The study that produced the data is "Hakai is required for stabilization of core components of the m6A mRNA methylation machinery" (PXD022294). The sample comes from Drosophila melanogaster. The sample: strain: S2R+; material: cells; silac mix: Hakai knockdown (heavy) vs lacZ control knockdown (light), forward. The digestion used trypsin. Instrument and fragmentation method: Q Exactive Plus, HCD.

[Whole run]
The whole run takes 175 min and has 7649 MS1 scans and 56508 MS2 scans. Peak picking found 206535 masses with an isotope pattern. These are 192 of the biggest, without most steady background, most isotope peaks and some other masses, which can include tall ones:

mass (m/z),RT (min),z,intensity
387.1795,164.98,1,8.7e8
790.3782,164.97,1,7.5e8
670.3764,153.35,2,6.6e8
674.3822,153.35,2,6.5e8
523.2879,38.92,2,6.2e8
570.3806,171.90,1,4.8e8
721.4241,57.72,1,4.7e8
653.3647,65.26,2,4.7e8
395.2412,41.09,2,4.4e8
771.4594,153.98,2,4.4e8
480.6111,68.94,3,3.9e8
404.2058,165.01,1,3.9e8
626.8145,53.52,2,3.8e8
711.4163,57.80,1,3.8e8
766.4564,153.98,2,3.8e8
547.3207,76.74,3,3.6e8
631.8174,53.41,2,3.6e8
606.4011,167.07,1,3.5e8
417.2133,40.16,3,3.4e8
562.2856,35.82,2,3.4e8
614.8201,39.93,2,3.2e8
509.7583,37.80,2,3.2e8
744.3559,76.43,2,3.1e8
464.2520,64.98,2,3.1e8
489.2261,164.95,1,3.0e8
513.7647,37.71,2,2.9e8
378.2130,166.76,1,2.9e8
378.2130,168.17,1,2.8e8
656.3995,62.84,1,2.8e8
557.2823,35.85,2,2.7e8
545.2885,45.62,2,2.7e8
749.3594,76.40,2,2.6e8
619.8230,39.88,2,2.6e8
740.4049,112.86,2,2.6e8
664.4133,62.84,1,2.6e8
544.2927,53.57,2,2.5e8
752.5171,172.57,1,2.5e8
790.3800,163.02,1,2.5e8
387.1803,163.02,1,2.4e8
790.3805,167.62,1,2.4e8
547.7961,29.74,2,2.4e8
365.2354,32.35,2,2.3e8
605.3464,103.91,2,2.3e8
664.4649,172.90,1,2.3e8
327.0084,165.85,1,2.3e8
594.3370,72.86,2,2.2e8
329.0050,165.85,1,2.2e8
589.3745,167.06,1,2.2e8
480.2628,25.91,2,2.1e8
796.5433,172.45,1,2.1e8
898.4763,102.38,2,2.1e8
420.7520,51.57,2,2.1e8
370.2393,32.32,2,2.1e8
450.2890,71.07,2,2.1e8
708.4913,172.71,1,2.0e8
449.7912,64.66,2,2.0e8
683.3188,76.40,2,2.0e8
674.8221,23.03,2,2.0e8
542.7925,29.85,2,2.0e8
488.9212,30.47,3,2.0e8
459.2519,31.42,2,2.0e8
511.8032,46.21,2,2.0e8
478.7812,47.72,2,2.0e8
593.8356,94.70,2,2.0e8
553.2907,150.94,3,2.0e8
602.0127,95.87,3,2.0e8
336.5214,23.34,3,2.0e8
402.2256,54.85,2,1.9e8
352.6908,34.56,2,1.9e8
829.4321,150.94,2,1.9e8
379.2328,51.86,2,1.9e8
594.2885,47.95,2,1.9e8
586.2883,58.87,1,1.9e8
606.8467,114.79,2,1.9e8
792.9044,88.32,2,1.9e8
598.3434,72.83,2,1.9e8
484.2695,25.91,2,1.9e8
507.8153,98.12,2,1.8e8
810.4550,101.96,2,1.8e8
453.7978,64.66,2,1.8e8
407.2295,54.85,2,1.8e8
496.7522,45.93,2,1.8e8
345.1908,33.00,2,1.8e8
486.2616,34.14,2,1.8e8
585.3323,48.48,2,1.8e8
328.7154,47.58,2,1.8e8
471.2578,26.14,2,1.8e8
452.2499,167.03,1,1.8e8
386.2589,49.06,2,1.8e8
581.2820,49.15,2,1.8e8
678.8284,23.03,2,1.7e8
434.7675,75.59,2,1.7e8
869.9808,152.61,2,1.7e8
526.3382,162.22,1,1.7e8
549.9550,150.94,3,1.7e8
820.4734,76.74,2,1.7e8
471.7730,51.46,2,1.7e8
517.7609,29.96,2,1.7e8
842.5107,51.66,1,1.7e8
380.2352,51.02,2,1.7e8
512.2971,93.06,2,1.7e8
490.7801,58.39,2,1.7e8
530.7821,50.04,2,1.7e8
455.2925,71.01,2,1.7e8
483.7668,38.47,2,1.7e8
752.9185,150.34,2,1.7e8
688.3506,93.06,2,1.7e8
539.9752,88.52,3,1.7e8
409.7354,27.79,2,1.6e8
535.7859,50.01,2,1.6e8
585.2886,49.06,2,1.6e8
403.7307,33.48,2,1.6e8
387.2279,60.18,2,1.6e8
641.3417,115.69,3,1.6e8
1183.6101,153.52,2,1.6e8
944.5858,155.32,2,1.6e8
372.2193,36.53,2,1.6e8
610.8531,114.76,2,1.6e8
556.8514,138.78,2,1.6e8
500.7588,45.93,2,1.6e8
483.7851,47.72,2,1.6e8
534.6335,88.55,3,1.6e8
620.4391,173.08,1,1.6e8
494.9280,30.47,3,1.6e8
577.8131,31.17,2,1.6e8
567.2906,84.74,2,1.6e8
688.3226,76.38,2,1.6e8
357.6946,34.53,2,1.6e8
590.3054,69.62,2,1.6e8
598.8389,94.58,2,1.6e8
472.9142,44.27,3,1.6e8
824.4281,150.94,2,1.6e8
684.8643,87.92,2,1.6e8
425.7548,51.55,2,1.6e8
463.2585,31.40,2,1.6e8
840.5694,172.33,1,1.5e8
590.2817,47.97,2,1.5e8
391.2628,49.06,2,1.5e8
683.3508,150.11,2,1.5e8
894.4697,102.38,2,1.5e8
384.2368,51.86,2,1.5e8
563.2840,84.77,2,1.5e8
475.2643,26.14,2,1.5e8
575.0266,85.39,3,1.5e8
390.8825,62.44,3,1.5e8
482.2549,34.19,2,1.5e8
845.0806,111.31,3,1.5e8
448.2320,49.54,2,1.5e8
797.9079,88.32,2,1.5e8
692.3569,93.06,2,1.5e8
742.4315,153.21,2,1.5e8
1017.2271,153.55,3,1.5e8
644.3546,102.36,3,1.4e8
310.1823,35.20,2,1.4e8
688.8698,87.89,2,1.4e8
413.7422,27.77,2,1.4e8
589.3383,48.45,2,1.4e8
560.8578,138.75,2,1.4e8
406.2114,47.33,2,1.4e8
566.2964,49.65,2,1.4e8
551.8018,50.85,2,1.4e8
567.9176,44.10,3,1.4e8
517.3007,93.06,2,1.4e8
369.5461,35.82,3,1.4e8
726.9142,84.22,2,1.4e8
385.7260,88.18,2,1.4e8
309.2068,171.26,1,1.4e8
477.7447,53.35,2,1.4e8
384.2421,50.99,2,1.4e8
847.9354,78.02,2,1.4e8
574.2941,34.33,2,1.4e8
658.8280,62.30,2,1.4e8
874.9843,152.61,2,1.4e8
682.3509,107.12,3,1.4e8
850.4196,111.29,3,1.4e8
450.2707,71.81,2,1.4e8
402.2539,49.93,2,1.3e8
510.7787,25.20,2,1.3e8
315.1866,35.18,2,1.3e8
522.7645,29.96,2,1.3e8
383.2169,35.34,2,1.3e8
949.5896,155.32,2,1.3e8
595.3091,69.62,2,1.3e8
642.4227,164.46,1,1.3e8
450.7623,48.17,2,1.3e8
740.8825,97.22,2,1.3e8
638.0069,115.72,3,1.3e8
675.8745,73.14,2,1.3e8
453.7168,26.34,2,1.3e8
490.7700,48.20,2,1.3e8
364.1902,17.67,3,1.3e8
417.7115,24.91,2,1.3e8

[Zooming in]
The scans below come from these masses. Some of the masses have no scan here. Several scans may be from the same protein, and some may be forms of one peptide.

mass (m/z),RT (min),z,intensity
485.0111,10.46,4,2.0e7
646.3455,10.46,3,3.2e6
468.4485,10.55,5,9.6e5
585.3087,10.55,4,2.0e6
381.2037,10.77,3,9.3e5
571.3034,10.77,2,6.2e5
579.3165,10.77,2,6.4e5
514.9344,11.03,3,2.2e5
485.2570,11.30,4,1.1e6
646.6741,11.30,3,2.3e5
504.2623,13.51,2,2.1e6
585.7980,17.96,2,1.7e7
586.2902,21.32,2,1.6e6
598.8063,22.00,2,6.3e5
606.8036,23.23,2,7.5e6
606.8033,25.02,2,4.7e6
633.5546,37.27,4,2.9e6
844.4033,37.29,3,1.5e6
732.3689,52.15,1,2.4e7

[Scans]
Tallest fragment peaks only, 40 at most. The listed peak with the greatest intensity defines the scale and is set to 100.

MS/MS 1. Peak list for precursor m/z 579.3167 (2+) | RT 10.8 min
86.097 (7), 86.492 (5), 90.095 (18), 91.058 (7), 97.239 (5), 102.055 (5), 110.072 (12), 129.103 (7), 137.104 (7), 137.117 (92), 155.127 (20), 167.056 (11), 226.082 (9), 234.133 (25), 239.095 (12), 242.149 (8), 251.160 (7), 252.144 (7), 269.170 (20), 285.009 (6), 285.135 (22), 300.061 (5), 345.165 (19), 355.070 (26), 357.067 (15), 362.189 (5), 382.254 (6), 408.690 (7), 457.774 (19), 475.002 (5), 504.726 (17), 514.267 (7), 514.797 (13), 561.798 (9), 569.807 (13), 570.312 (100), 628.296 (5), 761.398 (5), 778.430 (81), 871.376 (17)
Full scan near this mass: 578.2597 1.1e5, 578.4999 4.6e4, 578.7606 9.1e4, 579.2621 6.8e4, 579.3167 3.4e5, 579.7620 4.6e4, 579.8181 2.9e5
Peptide matches:
#1 ENK(+8.01)PNNALNK(+8.01): confident, 99%
Assigned peaks: 570.312 parent-H2O++, 137.117 y1-H2O, 778.430 y7, 155.127 y1, 269.170 y2, 457.774 y8++, 514.797 y9++, 226.082 b2-H2O, 86.097 immonium L/I, 252.144 y2-NH3, 251.160 y2-H2O, 382.254 y3, 761.398 y7-NH3, 362.189 b3-H2O, 102.055 a1

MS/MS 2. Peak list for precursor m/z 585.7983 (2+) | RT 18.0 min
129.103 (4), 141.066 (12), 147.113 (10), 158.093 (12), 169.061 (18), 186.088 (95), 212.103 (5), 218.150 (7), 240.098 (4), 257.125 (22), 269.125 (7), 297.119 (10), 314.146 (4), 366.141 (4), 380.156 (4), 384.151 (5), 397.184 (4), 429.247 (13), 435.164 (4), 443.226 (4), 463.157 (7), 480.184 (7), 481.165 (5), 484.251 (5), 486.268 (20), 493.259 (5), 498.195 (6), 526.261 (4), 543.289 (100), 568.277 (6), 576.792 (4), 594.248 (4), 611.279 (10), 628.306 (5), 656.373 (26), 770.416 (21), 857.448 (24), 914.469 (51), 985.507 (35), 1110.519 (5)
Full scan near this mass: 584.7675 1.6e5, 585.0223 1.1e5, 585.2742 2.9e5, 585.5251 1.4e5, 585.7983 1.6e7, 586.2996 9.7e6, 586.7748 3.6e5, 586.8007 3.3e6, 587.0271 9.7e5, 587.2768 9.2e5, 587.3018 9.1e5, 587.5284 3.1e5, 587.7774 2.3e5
Peptide matches:
#1 ANAGSNIGGPNAK: confident, 99%
Assigned peaks: 543.289 y6, 186.088 b2, 914.469 y10, 985.507 y11, 656.373 y7, 857.448 y9, 257.125 b3, 770.416 y8, 486.268 y5, 169.061 b2-NH3, 429.247 y4, 158.093 a2, 297.119 b4-NH3, 611.279 b7-NH3, 147.113 y1, 218.150 y2, 269.125 int GPN, 498.195 b6-NH3, 493.259 y11++, 384.151 b5-NH3, 628.306 b7, 212.103 int PN, 484.251 y11-H2O++, 576.792 parent-H2O++, 314.146 b4, 240.098 b3-NH3, 129.103 y1-H2O, 526.261 y6-NH3

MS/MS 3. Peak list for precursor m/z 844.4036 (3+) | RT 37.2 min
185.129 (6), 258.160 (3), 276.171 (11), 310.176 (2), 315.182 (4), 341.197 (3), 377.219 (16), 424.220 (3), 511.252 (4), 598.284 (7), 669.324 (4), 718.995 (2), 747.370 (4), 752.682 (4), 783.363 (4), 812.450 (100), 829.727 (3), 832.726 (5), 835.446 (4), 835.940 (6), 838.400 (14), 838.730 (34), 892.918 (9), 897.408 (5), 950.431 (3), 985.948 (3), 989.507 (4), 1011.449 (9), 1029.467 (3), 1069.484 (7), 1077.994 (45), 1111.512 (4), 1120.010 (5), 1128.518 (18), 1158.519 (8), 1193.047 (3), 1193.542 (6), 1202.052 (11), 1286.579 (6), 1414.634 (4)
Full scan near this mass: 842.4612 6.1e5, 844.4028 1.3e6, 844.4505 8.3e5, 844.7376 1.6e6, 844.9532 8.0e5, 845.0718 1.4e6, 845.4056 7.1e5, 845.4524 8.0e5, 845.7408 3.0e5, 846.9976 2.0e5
Peptide matches:
#1 KFTPSADNKQQQFNNNASSNYK: confident, 99%
Assigned peaks: 1077.994 y19++, 838.730 parent-NH3+++, 1128.518 y20++, 377.219 b3, 838.400 parent-H2O+++, 1202.052 y21++, 276.171 b2, 1011.449 y9, 892.918 y15++, 1158.519 y10, 1069.484 y19-NH3++, 598.284 y5, 1193.542 y21-NH3++, 1286.579 y11, 1120.010 y20-NH3++, 897.408 y8, 752.682 y20+++, 747.370 b7, 1111.512 b20++, 511.252 y4, 783.363 y7, 669.324 y6, 1414.634 y12, 989.507 b9, 1029.467 y18++, 424.220 y3, 950.431 y16++, 258.160 b2-H2O, 1193.047 b21++, 985.948 y17++, 310.176 y2, 718.995 y19+++

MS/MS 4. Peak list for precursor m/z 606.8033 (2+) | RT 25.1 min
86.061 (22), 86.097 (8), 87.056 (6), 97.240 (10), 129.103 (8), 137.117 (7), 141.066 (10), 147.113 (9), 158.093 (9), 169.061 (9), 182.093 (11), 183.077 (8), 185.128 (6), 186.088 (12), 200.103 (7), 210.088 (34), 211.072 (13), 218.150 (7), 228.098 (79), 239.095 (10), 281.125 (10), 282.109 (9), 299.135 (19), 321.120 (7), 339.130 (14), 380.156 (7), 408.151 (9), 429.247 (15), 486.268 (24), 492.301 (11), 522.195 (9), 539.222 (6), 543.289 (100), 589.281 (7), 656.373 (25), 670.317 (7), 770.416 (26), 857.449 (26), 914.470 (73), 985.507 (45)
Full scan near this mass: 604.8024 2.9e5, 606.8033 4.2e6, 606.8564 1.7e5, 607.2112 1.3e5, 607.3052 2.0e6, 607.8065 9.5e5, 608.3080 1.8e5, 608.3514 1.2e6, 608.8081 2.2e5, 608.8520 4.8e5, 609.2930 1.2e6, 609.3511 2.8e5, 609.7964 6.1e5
Peptide matches:
#1 (+42.01)-ANAGSNIGGPNAK: doubtful, 30%
Assigned peaks: 543.289 y6, 228.098 b2, 914.470 y10, 985.507 y11, 210.088 b2-H2O, 770.416 y8, 857.449 y9, 656.373 y7, 486.268 y5, 86.061 a1, 299.135 b3, 429.247 y4, 339.130 b4-NH3, 211.072 b2-NH3, 186.088 int NA, 281.125 b3-H2O, 147.113 y1, 158.093 int NA-CO, 282.109 b3-NH3, 129.103 y1-H2O, 86.097 immonium L/I, 218.150 y2, 200.103 a2, 670.317 b7, 539.222 b6-H2O, 87.056 immonium N

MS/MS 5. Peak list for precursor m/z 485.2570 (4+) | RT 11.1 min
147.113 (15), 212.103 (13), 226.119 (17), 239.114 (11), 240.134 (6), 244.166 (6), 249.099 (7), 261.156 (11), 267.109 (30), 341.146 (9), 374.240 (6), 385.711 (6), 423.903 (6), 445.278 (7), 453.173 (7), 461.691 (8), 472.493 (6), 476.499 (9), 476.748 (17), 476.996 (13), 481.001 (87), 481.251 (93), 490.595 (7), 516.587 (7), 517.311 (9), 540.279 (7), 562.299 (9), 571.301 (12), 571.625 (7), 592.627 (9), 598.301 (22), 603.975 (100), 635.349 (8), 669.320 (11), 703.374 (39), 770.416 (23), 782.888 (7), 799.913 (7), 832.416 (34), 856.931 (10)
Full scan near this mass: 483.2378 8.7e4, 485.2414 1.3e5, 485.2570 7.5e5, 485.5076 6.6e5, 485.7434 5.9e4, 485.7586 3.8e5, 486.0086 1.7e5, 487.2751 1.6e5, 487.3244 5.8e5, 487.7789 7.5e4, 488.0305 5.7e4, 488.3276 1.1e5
Peptide matches:
#1 KPNQ(+0.98)AEKENKPNNALNK: leaning, 75%
#2 KPN(+0.98)QAEKENKPNNALNK: doubtful, 20%
Assigned peaks, assuming the first: 603.975 y16+++, 481.251 parent-NH3++++ iso1, 481.001 parent-NH3++++, 770.416 y7, 226.119 b4-H2O++, 147.113 y1, 212.103 int PN, 571.301 y10++, 261.156 y2, 669.320 b6, 856.931 y15++, 562.299 y10-H2O++, 341.146 int PNQ(+0.98), 635.349 y11++, 571.625 y15+++, 540.279 b5, 445.278 y4, 782.888 b14++, 799.913 y14++, 490.595 y13+++, 374.240 y3, 423.903 y11+++, 385.711 y7++

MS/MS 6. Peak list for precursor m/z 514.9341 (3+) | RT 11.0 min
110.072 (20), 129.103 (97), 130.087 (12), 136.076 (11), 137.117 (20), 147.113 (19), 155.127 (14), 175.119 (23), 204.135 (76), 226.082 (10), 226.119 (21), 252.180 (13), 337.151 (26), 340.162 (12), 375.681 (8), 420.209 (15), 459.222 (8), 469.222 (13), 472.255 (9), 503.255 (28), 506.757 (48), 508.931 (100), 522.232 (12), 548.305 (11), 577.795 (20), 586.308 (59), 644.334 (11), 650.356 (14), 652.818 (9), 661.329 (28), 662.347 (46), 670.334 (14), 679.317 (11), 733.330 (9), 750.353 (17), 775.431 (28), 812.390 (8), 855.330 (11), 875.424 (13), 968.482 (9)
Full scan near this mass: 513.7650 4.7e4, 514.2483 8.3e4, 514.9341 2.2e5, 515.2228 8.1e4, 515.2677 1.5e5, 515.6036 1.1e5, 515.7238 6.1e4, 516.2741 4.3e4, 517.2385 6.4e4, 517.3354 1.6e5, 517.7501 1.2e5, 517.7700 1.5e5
Peptide matches:
#1 ENKPNNALNKTDGK: confident, 99%
Assigned peaks: 508.931 parent-H2O+++, 129.103 y1-H2O, 204.135 y2, 586.308 y11++, 662.347 y6, 775.431 y7, 661.329 b12-H2O++, 226.119 b4-H2O++, 577.795 y11-NH3++, 147.113 y1, 750.353 b7-H2O, 420.209 y4, 650.356 y12++, 670.334 b12++, 130.087 y1-NH3, 340.162 b6-H2O++, 679.317 b6-H2O, 548.305 y5, 644.334 y6-H2O, 226.082 b2-H2O, 459.222 int NKTD, 375.681 b7-H2O++

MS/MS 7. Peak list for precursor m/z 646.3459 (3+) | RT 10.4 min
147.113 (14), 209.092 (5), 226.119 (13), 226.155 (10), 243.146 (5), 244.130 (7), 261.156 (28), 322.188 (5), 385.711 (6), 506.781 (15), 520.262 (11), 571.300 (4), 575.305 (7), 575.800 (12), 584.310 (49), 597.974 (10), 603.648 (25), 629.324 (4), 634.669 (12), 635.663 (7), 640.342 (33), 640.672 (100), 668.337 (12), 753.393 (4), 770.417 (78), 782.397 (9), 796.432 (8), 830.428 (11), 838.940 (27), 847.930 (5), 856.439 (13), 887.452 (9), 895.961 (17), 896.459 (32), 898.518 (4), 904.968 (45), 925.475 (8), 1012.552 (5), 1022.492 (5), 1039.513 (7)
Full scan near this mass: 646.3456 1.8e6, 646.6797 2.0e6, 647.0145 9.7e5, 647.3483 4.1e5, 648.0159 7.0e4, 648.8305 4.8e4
Peptide matches:
#1 KPNQAEKENKPNNALNK: confident, 99%
Assigned peaks: 640.672 parent-NH3+++, 770.417 y7, 584.310 b10++, 904.968 y16++, 640.342 parent-H2O+++, 896.459 y16-NH3++, 261.156 y2, 838.940 b15++, 603.648 y16+++, 895.961 b16++, 506.781 y9++, 147.113 y1, 856.439 y15++, 226.119 b4-NH3++, 575.800 b10-NH3++, 668.337 b6, 520.262 b9++, 830.428 b15-NH3++, 226.155 b2, 782.397 b14++, 887.452 b16-NH3++, 925.475 b8, 796.432 b7, 244.130 y2-NH3, 1039.513 b9, 575.305 b10-H2O++, 385.711 y7++, 847.930 y15-NH3++, 1012.552 y9, 1022.492 b9-NH3, 322.188 b3-H2O, 243.146 y2-H2O, 898.518 y8, 753.393 y7-NH3, 571.300 y10++

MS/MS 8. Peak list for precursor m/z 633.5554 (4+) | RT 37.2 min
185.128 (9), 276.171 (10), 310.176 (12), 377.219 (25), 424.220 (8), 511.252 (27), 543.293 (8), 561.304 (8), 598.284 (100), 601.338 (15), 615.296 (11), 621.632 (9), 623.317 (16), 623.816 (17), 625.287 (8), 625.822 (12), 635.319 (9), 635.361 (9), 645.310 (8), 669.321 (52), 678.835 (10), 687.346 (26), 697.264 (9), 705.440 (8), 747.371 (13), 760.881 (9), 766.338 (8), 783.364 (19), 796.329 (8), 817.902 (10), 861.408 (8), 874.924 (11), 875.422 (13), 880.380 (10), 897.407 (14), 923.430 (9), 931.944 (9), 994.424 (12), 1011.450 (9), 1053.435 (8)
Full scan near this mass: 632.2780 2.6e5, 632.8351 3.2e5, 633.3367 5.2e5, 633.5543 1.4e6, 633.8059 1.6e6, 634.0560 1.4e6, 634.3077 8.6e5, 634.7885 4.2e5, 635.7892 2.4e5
The same neutral mass as scan 3, at another charge and at about the same time. Recurring here: that scan's y2, y3, y4, y5, y6, y7, y8 and y9.
Peptide matches:
#1 KFTPSADNKQQQFNNNASSNYK: confident, 99%
Assigned peaks: 598.284 y5, 669.321 y6, 511.252 y4, 687.346 b12++, 377.219 b3, 783.364 y7, 623.816 b11++ iso1, 623.317 b11++, 897.407 y8, 747.371 b7, 875.422 b15++ iso1, 994.424 y9-NH3, 310.176 y2, 874.924 b15++, 678.835 b12-NH3++, 880.380 y8-NH3, 276.171 b2, 817.902 b14++, 621.632 b16+++, 931.944 b16++, 760.881 b13++, 923.430 b16-NH3++, 1011.450 y9, 561.304 b5, 424.220 y3, 861.408 b8, 543.293 b5-H2O, 645.310 b17+++, 766.338 y7-NH3

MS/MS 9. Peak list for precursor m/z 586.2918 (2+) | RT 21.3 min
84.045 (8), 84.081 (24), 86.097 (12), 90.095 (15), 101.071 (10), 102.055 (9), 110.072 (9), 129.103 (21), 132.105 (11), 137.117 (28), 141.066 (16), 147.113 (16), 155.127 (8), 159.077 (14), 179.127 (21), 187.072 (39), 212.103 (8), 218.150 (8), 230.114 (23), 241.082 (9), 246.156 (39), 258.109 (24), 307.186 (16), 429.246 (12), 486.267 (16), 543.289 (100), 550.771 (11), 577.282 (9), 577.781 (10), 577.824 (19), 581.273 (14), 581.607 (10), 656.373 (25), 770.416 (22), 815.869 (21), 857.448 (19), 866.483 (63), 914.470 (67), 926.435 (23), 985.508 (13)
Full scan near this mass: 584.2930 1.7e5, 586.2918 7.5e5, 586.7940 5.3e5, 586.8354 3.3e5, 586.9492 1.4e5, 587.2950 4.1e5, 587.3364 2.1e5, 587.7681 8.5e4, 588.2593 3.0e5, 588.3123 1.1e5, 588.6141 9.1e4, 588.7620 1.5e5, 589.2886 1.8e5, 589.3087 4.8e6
Compared with scan 2, this peptide measures about 0.99 Da heavier. Recurring here: scan 2's y4, y5, y6, y7, y8, y9, y10 and y11. Moved by the same mass: that scan's b2 to 187.072, b3 to 258.109.
Peptide matches:
#1 AN(+0.98)AGSNIGGPNAK: fairly confident, 95%
Assigned peaks: 543.289 y6, 914.470 y10, 187.072 b2, 656.373 y7, 84.081 immonium K-NH3, 258.109 b3, 230.114 a3, 770.416 y8, 129.103 y1-H2O, 857.448 y9, 147.113 y1, 486.267 y5, 159.077 a2, 985.508 y11, 86.097 immonium L/I, 429.246 y4, 550.771 y12++, 577.781 parent-NH3++, 241.082 b3-NH3, 577.282 parent-H2O++, 218.150 y2, 212.103 int PN

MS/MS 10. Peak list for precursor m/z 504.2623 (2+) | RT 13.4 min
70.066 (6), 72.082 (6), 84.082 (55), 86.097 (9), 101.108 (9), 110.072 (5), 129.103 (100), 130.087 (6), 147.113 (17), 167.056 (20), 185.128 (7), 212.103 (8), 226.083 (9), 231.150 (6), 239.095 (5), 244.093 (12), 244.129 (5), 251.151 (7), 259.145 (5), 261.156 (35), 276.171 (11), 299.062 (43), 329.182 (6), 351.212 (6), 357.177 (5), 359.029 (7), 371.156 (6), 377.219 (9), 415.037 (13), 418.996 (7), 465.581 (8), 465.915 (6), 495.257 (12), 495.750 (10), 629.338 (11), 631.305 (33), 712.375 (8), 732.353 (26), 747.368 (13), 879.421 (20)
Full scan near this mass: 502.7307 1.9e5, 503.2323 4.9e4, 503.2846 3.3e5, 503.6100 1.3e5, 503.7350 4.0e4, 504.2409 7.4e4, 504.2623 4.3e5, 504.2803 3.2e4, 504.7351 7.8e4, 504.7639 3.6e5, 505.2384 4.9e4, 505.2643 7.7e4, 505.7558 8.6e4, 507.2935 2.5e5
Compared with scan 3, this peptide measures about 1523.68 Da lighter. Shared peaks include scan 3's b2, b3 and b7.
Peptide matches:
#1 KFTPSADNK: confident, 99%
Assigned peaks: 129.103 y1-H2O, 84.082 immonium K-NH3, 261.156 y2, 631.305 y6, 732.353 y7, 879.421 y8, 147.113 y1, 747.368 b7, 495.257 parent-H2O++, 276.171 b2, 495.750 parent-NH3++, 377.219 b3, 101.108 a1, 371.156 int PSAD, 130.087 y1-NH3, 70.066 immonium P, 244.129 y2-NH3, 259.145 b2-NH3, 357.177 int TPSA

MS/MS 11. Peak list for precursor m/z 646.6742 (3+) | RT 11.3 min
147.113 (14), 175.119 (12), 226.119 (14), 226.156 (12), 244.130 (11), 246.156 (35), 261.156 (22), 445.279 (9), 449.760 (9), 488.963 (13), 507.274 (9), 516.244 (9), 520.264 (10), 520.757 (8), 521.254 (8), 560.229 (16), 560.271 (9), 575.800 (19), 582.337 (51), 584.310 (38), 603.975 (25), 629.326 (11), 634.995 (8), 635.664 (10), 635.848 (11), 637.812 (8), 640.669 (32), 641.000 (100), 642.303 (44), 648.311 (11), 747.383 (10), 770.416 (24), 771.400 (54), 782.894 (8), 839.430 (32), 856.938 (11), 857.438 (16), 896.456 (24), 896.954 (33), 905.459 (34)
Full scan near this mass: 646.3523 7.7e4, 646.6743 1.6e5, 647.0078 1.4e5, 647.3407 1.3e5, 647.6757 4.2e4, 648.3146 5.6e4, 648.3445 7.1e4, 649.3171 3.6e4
Against scan 7, the neutral mass is about 0.98 Da heavier. Recurring here: scan 7's b2, b9++, b10++, y1 and y2. Moved by the same mass, divided by the ion's charge: scan 7's b14++ to 782.894, b15++ to 839.430, b16++ to 896.456, y7 to 771.400, y9++ to 507.274.
Peptide matches:
#1 KPNQAEKENKPNN(+0.98)ALNK: tentative, 55%
#2 KPNQAEKENKPN(+0.98)NALNK: doubtful, 30%
#3 KPNQAEKEN(+0.98)KPNNALNK: doubtful, 10%
Assigned peaks, assuming the first: 641.000 parent-NH3+++, 771.400 y7, 584.310 b10++, 905.459 y16++, 896.954 y16-NH3++, 640.669 parent-H2O+++, 839.430 b15++, 603.975 y16+++, 896.456 b16++, 261.156 y2, 575.800 b10-NH3++, 857.438 y15++ iso1, 226.119 b4-NH3++, 147.113 y1, 226.156 b2, 635.848 y11++, 856.938 y15++, 244.130 y2-NH3, 747.383 b13++, 520.264 b9++, 507.274 y9++, 445.279 y4, 782.894 b14++

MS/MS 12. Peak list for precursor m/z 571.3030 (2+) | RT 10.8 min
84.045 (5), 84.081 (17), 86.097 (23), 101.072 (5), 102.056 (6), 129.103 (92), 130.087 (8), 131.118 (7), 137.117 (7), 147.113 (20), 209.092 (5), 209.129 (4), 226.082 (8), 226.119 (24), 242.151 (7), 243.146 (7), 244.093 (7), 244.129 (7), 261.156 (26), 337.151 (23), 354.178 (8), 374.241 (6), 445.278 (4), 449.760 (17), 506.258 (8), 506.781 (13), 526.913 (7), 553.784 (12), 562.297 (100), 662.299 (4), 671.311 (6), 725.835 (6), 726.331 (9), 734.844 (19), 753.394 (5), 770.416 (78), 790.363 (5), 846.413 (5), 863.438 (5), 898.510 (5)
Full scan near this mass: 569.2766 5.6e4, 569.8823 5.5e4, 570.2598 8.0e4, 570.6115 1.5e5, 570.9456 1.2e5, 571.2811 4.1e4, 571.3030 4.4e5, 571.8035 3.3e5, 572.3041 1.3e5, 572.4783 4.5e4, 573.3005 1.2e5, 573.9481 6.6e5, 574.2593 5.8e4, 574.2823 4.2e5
Relative to scan 6, this peptide measures about 401.19 Da lighter. Recurring here: that scan's y1. Moved by the same mass, divided by the ion's charge: scan 6's y6 to 261.156 (y2 here), y7 to 374.241 (y3 here), y12++ to 449.760 (y8++ here).
Peptide matches:
#1 ENKPNNALNK: confident, 99%
Assigned peaks: 562.297 parent-H2O++, 129.103 y1-H2O, 770.416 y7, 261.156 y2, 86.097 immonium L/I, 147.113 y1, 84.081 immonium K-NH3, 449.760 y8++, 506.781 y9++, 130.087 y1-NH3, 226.082 b2-H2O, 354.178 b3-H2O, 243.146 y2-H2O, 244.129 y2-NH3, 244.093 b2, 102.056 a1, 374.241 y3, 84.045 immonium E-H2O, 753.394 y7-NH3, 898.510 y8, 863.438 b8-H2O, 445.278 y4

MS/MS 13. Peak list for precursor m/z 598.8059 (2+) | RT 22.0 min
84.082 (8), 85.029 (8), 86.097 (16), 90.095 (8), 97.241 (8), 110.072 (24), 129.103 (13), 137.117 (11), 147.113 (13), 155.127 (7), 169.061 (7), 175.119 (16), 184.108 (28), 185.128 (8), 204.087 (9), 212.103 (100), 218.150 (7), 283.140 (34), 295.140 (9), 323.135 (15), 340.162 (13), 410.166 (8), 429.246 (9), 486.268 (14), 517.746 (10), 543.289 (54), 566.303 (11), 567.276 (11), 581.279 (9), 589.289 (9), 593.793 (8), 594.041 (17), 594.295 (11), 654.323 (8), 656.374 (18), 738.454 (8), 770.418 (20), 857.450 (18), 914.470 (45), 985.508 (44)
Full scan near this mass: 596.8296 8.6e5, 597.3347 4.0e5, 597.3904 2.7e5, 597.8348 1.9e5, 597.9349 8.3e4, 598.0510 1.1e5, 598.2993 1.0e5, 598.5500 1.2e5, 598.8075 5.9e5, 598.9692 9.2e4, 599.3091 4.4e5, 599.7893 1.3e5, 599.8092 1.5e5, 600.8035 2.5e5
Against scan 2, this peptide measures about 26.02 Da heavier. Shared peaks include scan 2's y4, y5, y6, y7, y8, y9, y10 and y11. Shifted by that mass: that scan's b2 to 212.103, b3 to 283.140, b4 to 340.162, b7 to 654.323.
Peptide matches:
#1 (+26.02)-ANAGSNIGGPNAK: leaning, 80%
Assigned peaks: 212.103 b2, 543.289 y6, 914.470 y10, 985.508 y11, 283.140 b3, 184.108 a2, 770.418 y8, 857.450 y9, 656.374 y7, 86.097 immonium L/I, 323.135 b4-NH3, 486.268 y5, 147.113 y1, 340.162 b4, 129.103 y1-H2O, 429.246 y4, 654.323 b7, 410.166 b5-NH3, 84.082 immonium K-NH3, 218.150 y2

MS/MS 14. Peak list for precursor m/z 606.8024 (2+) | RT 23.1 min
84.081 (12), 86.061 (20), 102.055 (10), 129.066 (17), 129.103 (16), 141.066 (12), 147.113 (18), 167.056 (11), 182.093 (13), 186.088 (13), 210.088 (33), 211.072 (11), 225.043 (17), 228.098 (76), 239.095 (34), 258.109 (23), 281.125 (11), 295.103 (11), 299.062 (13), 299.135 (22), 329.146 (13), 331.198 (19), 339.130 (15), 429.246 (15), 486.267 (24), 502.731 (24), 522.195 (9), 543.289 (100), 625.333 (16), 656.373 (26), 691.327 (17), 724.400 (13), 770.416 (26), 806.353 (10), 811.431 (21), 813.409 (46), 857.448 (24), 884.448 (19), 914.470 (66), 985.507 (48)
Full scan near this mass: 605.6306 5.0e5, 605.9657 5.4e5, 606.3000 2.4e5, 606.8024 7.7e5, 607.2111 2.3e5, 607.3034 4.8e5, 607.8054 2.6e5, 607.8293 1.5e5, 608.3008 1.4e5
Peptide matches:
#1 (+42.01)-ANAGSNIGGPNAK: tentative, 40%
Assigned peaks: 543.289 y6, 228.098 b2, 914.470 y10, 985.507 y11, 210.088 b2-H2O, 770.416 y8, 656.373 y7, 486.267 y5, 857.448 y9, 299.135 b3, 86.061 a1, 147.113 y1, 129.066 int AG, 129.103 y1-H2O, 339.130 b4-NH3, 429.246 y4, 186.088 int NA, 84.081 immonium K-NH3, 211.072 b2-NH3, 281.125 b3-H2O

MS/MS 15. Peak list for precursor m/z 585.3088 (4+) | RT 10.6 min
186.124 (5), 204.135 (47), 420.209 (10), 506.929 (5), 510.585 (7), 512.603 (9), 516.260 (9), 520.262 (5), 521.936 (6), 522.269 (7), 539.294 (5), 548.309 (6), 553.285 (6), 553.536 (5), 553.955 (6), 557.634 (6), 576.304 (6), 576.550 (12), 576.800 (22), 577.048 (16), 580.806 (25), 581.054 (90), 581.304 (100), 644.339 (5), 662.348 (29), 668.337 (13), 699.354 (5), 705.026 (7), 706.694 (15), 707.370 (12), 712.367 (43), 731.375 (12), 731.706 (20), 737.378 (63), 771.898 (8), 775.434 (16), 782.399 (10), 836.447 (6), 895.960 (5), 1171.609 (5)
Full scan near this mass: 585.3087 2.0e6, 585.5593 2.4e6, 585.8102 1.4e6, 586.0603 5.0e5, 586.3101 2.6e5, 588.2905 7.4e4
Relative to scan 7, this peptide measures about 401.19 Da heavier. Shared peaks include scan 7's b6, b9++, b14++ and b16++. Shifted by that mass, divided by the ion's charge: that scan's y1 to 548.309 (y5 here), y2 to 662.348 (y6 here), y7 to 1171.609 (y11 here), y9++ to 707.370 (y13++ here), y10++ to 771.898 (y14++ here).
Peptide matches:
#1 KPNQAEKENKPNNALNKTDGK: confident, 99%
Assigned peaks: 581.304 parent-NH3++++ iso1, 581.054 parent-NH3++++, 737.378 y20+++, 204.135 y2, 712.367 b19+++, 662.348 y6, 580.806 parent-H2O++++, 731.706 b20+++ iso1, 775.434 y7, 668.337 b6, 707.370 y13++, 731.375 b20+++, 420.209 y4, 782.399 b14++, 771.898 y14++, 705.026 y19+++, 522.269 b5-NH3, 553.285 y20++++, 521.936 b14+++, 548.309 y5, 557.634 y15+++, 539.294 b5, 520.262 b9++, 186.124 y2-H2O, 553.536 y20++++ iso1, 895.960 b16++, 1171.609 y11, 644.339 y6-H2O

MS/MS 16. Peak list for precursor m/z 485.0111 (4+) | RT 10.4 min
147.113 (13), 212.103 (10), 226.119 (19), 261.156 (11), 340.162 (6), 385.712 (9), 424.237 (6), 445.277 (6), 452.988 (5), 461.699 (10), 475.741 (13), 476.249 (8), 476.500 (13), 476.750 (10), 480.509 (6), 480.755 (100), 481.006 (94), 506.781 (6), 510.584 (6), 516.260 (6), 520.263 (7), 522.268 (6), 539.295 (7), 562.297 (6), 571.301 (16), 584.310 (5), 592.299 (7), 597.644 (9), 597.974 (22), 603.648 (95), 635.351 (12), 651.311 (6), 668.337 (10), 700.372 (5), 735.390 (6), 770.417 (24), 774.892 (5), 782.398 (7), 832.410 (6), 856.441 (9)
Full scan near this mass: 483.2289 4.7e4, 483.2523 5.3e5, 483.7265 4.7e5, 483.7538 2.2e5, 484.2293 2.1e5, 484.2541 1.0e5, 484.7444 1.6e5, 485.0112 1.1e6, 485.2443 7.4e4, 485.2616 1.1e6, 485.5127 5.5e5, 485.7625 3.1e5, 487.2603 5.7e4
The same neutral mass as scan 7, at another charge and at about the same time. The peaks in common include scan 7's y1, y2, y7, y7++, y9++, y10++, y15++ and y16+++.
Peptide matches:
#1 KPNQAEKENKPNNALNK: confident, 99%
Assigned peaks: 480.755 parent-NH3++++, 603.648 y16+++, 481.006 parent-NH3++++ iso1, 770.417 y7, 226.119 b4-NH3++, 571.301 y10++, 147.113 y1, 635.351 y11++, 261.156 y2, 668.337 b6, 212.103 int PN, 597.644 b16+++, 385.712 y7++, 856.441 y15++, 539.295 b5, 520.263 b9++, 782.398 b14++, 506.781 y9++, 522.268 b5-NH3, 480.509 parent-H2O++++, 562.297 y10-H2O++, 340.162 int PNQ, 735.390 y13++, 651.311 b6-NH3, 445.277 y4, 452.988 y16++++, 584.310 b10++

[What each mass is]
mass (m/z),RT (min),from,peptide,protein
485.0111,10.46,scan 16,KPNQAEKENKPNNALNK,vig
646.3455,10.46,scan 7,KPNQAEKENKPNNALNK,vig
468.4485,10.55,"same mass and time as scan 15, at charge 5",KPNQAEKENKPNNALNKTDGK,vig
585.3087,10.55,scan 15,KPNQAEKENKPNNALNKTDGK,vig
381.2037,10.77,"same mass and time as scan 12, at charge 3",ENKPNNALNK,vig
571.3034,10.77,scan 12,ENKPNNALNK,vig
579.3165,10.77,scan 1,ENK(+8.01)PNNALNK(+8.01),vig
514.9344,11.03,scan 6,ENKPNNALNKTDGK,vig
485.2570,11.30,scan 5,KPNQ(+0.98)AEKENKPNNALNK (site uncertain),vig
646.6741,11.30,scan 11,KPNQAEKENKPNN(+0.98)ALNK (site uncertain),vig
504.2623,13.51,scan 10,KFTPSADNK,vig
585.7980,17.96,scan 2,ANAGSNIGGPNAK,vig
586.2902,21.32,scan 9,AN(+0.98)AGSNIGGPNAK,vig
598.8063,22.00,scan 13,(+26.02)-ANAGSNIGGPNAK (uncertain),"vig, if the peptide is right"
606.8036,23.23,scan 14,(+42.01)-ANAGSNIGGPNAK (only a guess),"vig, if the peptide is right"
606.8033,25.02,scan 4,(+42.01)-ANAGSNIGGPNAK (only a guess),"vig, if the peptide is right"
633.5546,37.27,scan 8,KFTPSADNKQQQFNNNASSNYK,vig
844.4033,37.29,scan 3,KFTPSADNKQQQFNNNASSNYK,vig
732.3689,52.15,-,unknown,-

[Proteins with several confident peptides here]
- Scans 1, 2, 3, 5, 6, 7, 8, 9, 10, 11, 12, 15 and 16: 7 peptides of LD07162p (vig, Q9V426). These scans cover residues 65-120 of its 490 residues. Scans 4, 13 and 14 may belong here too.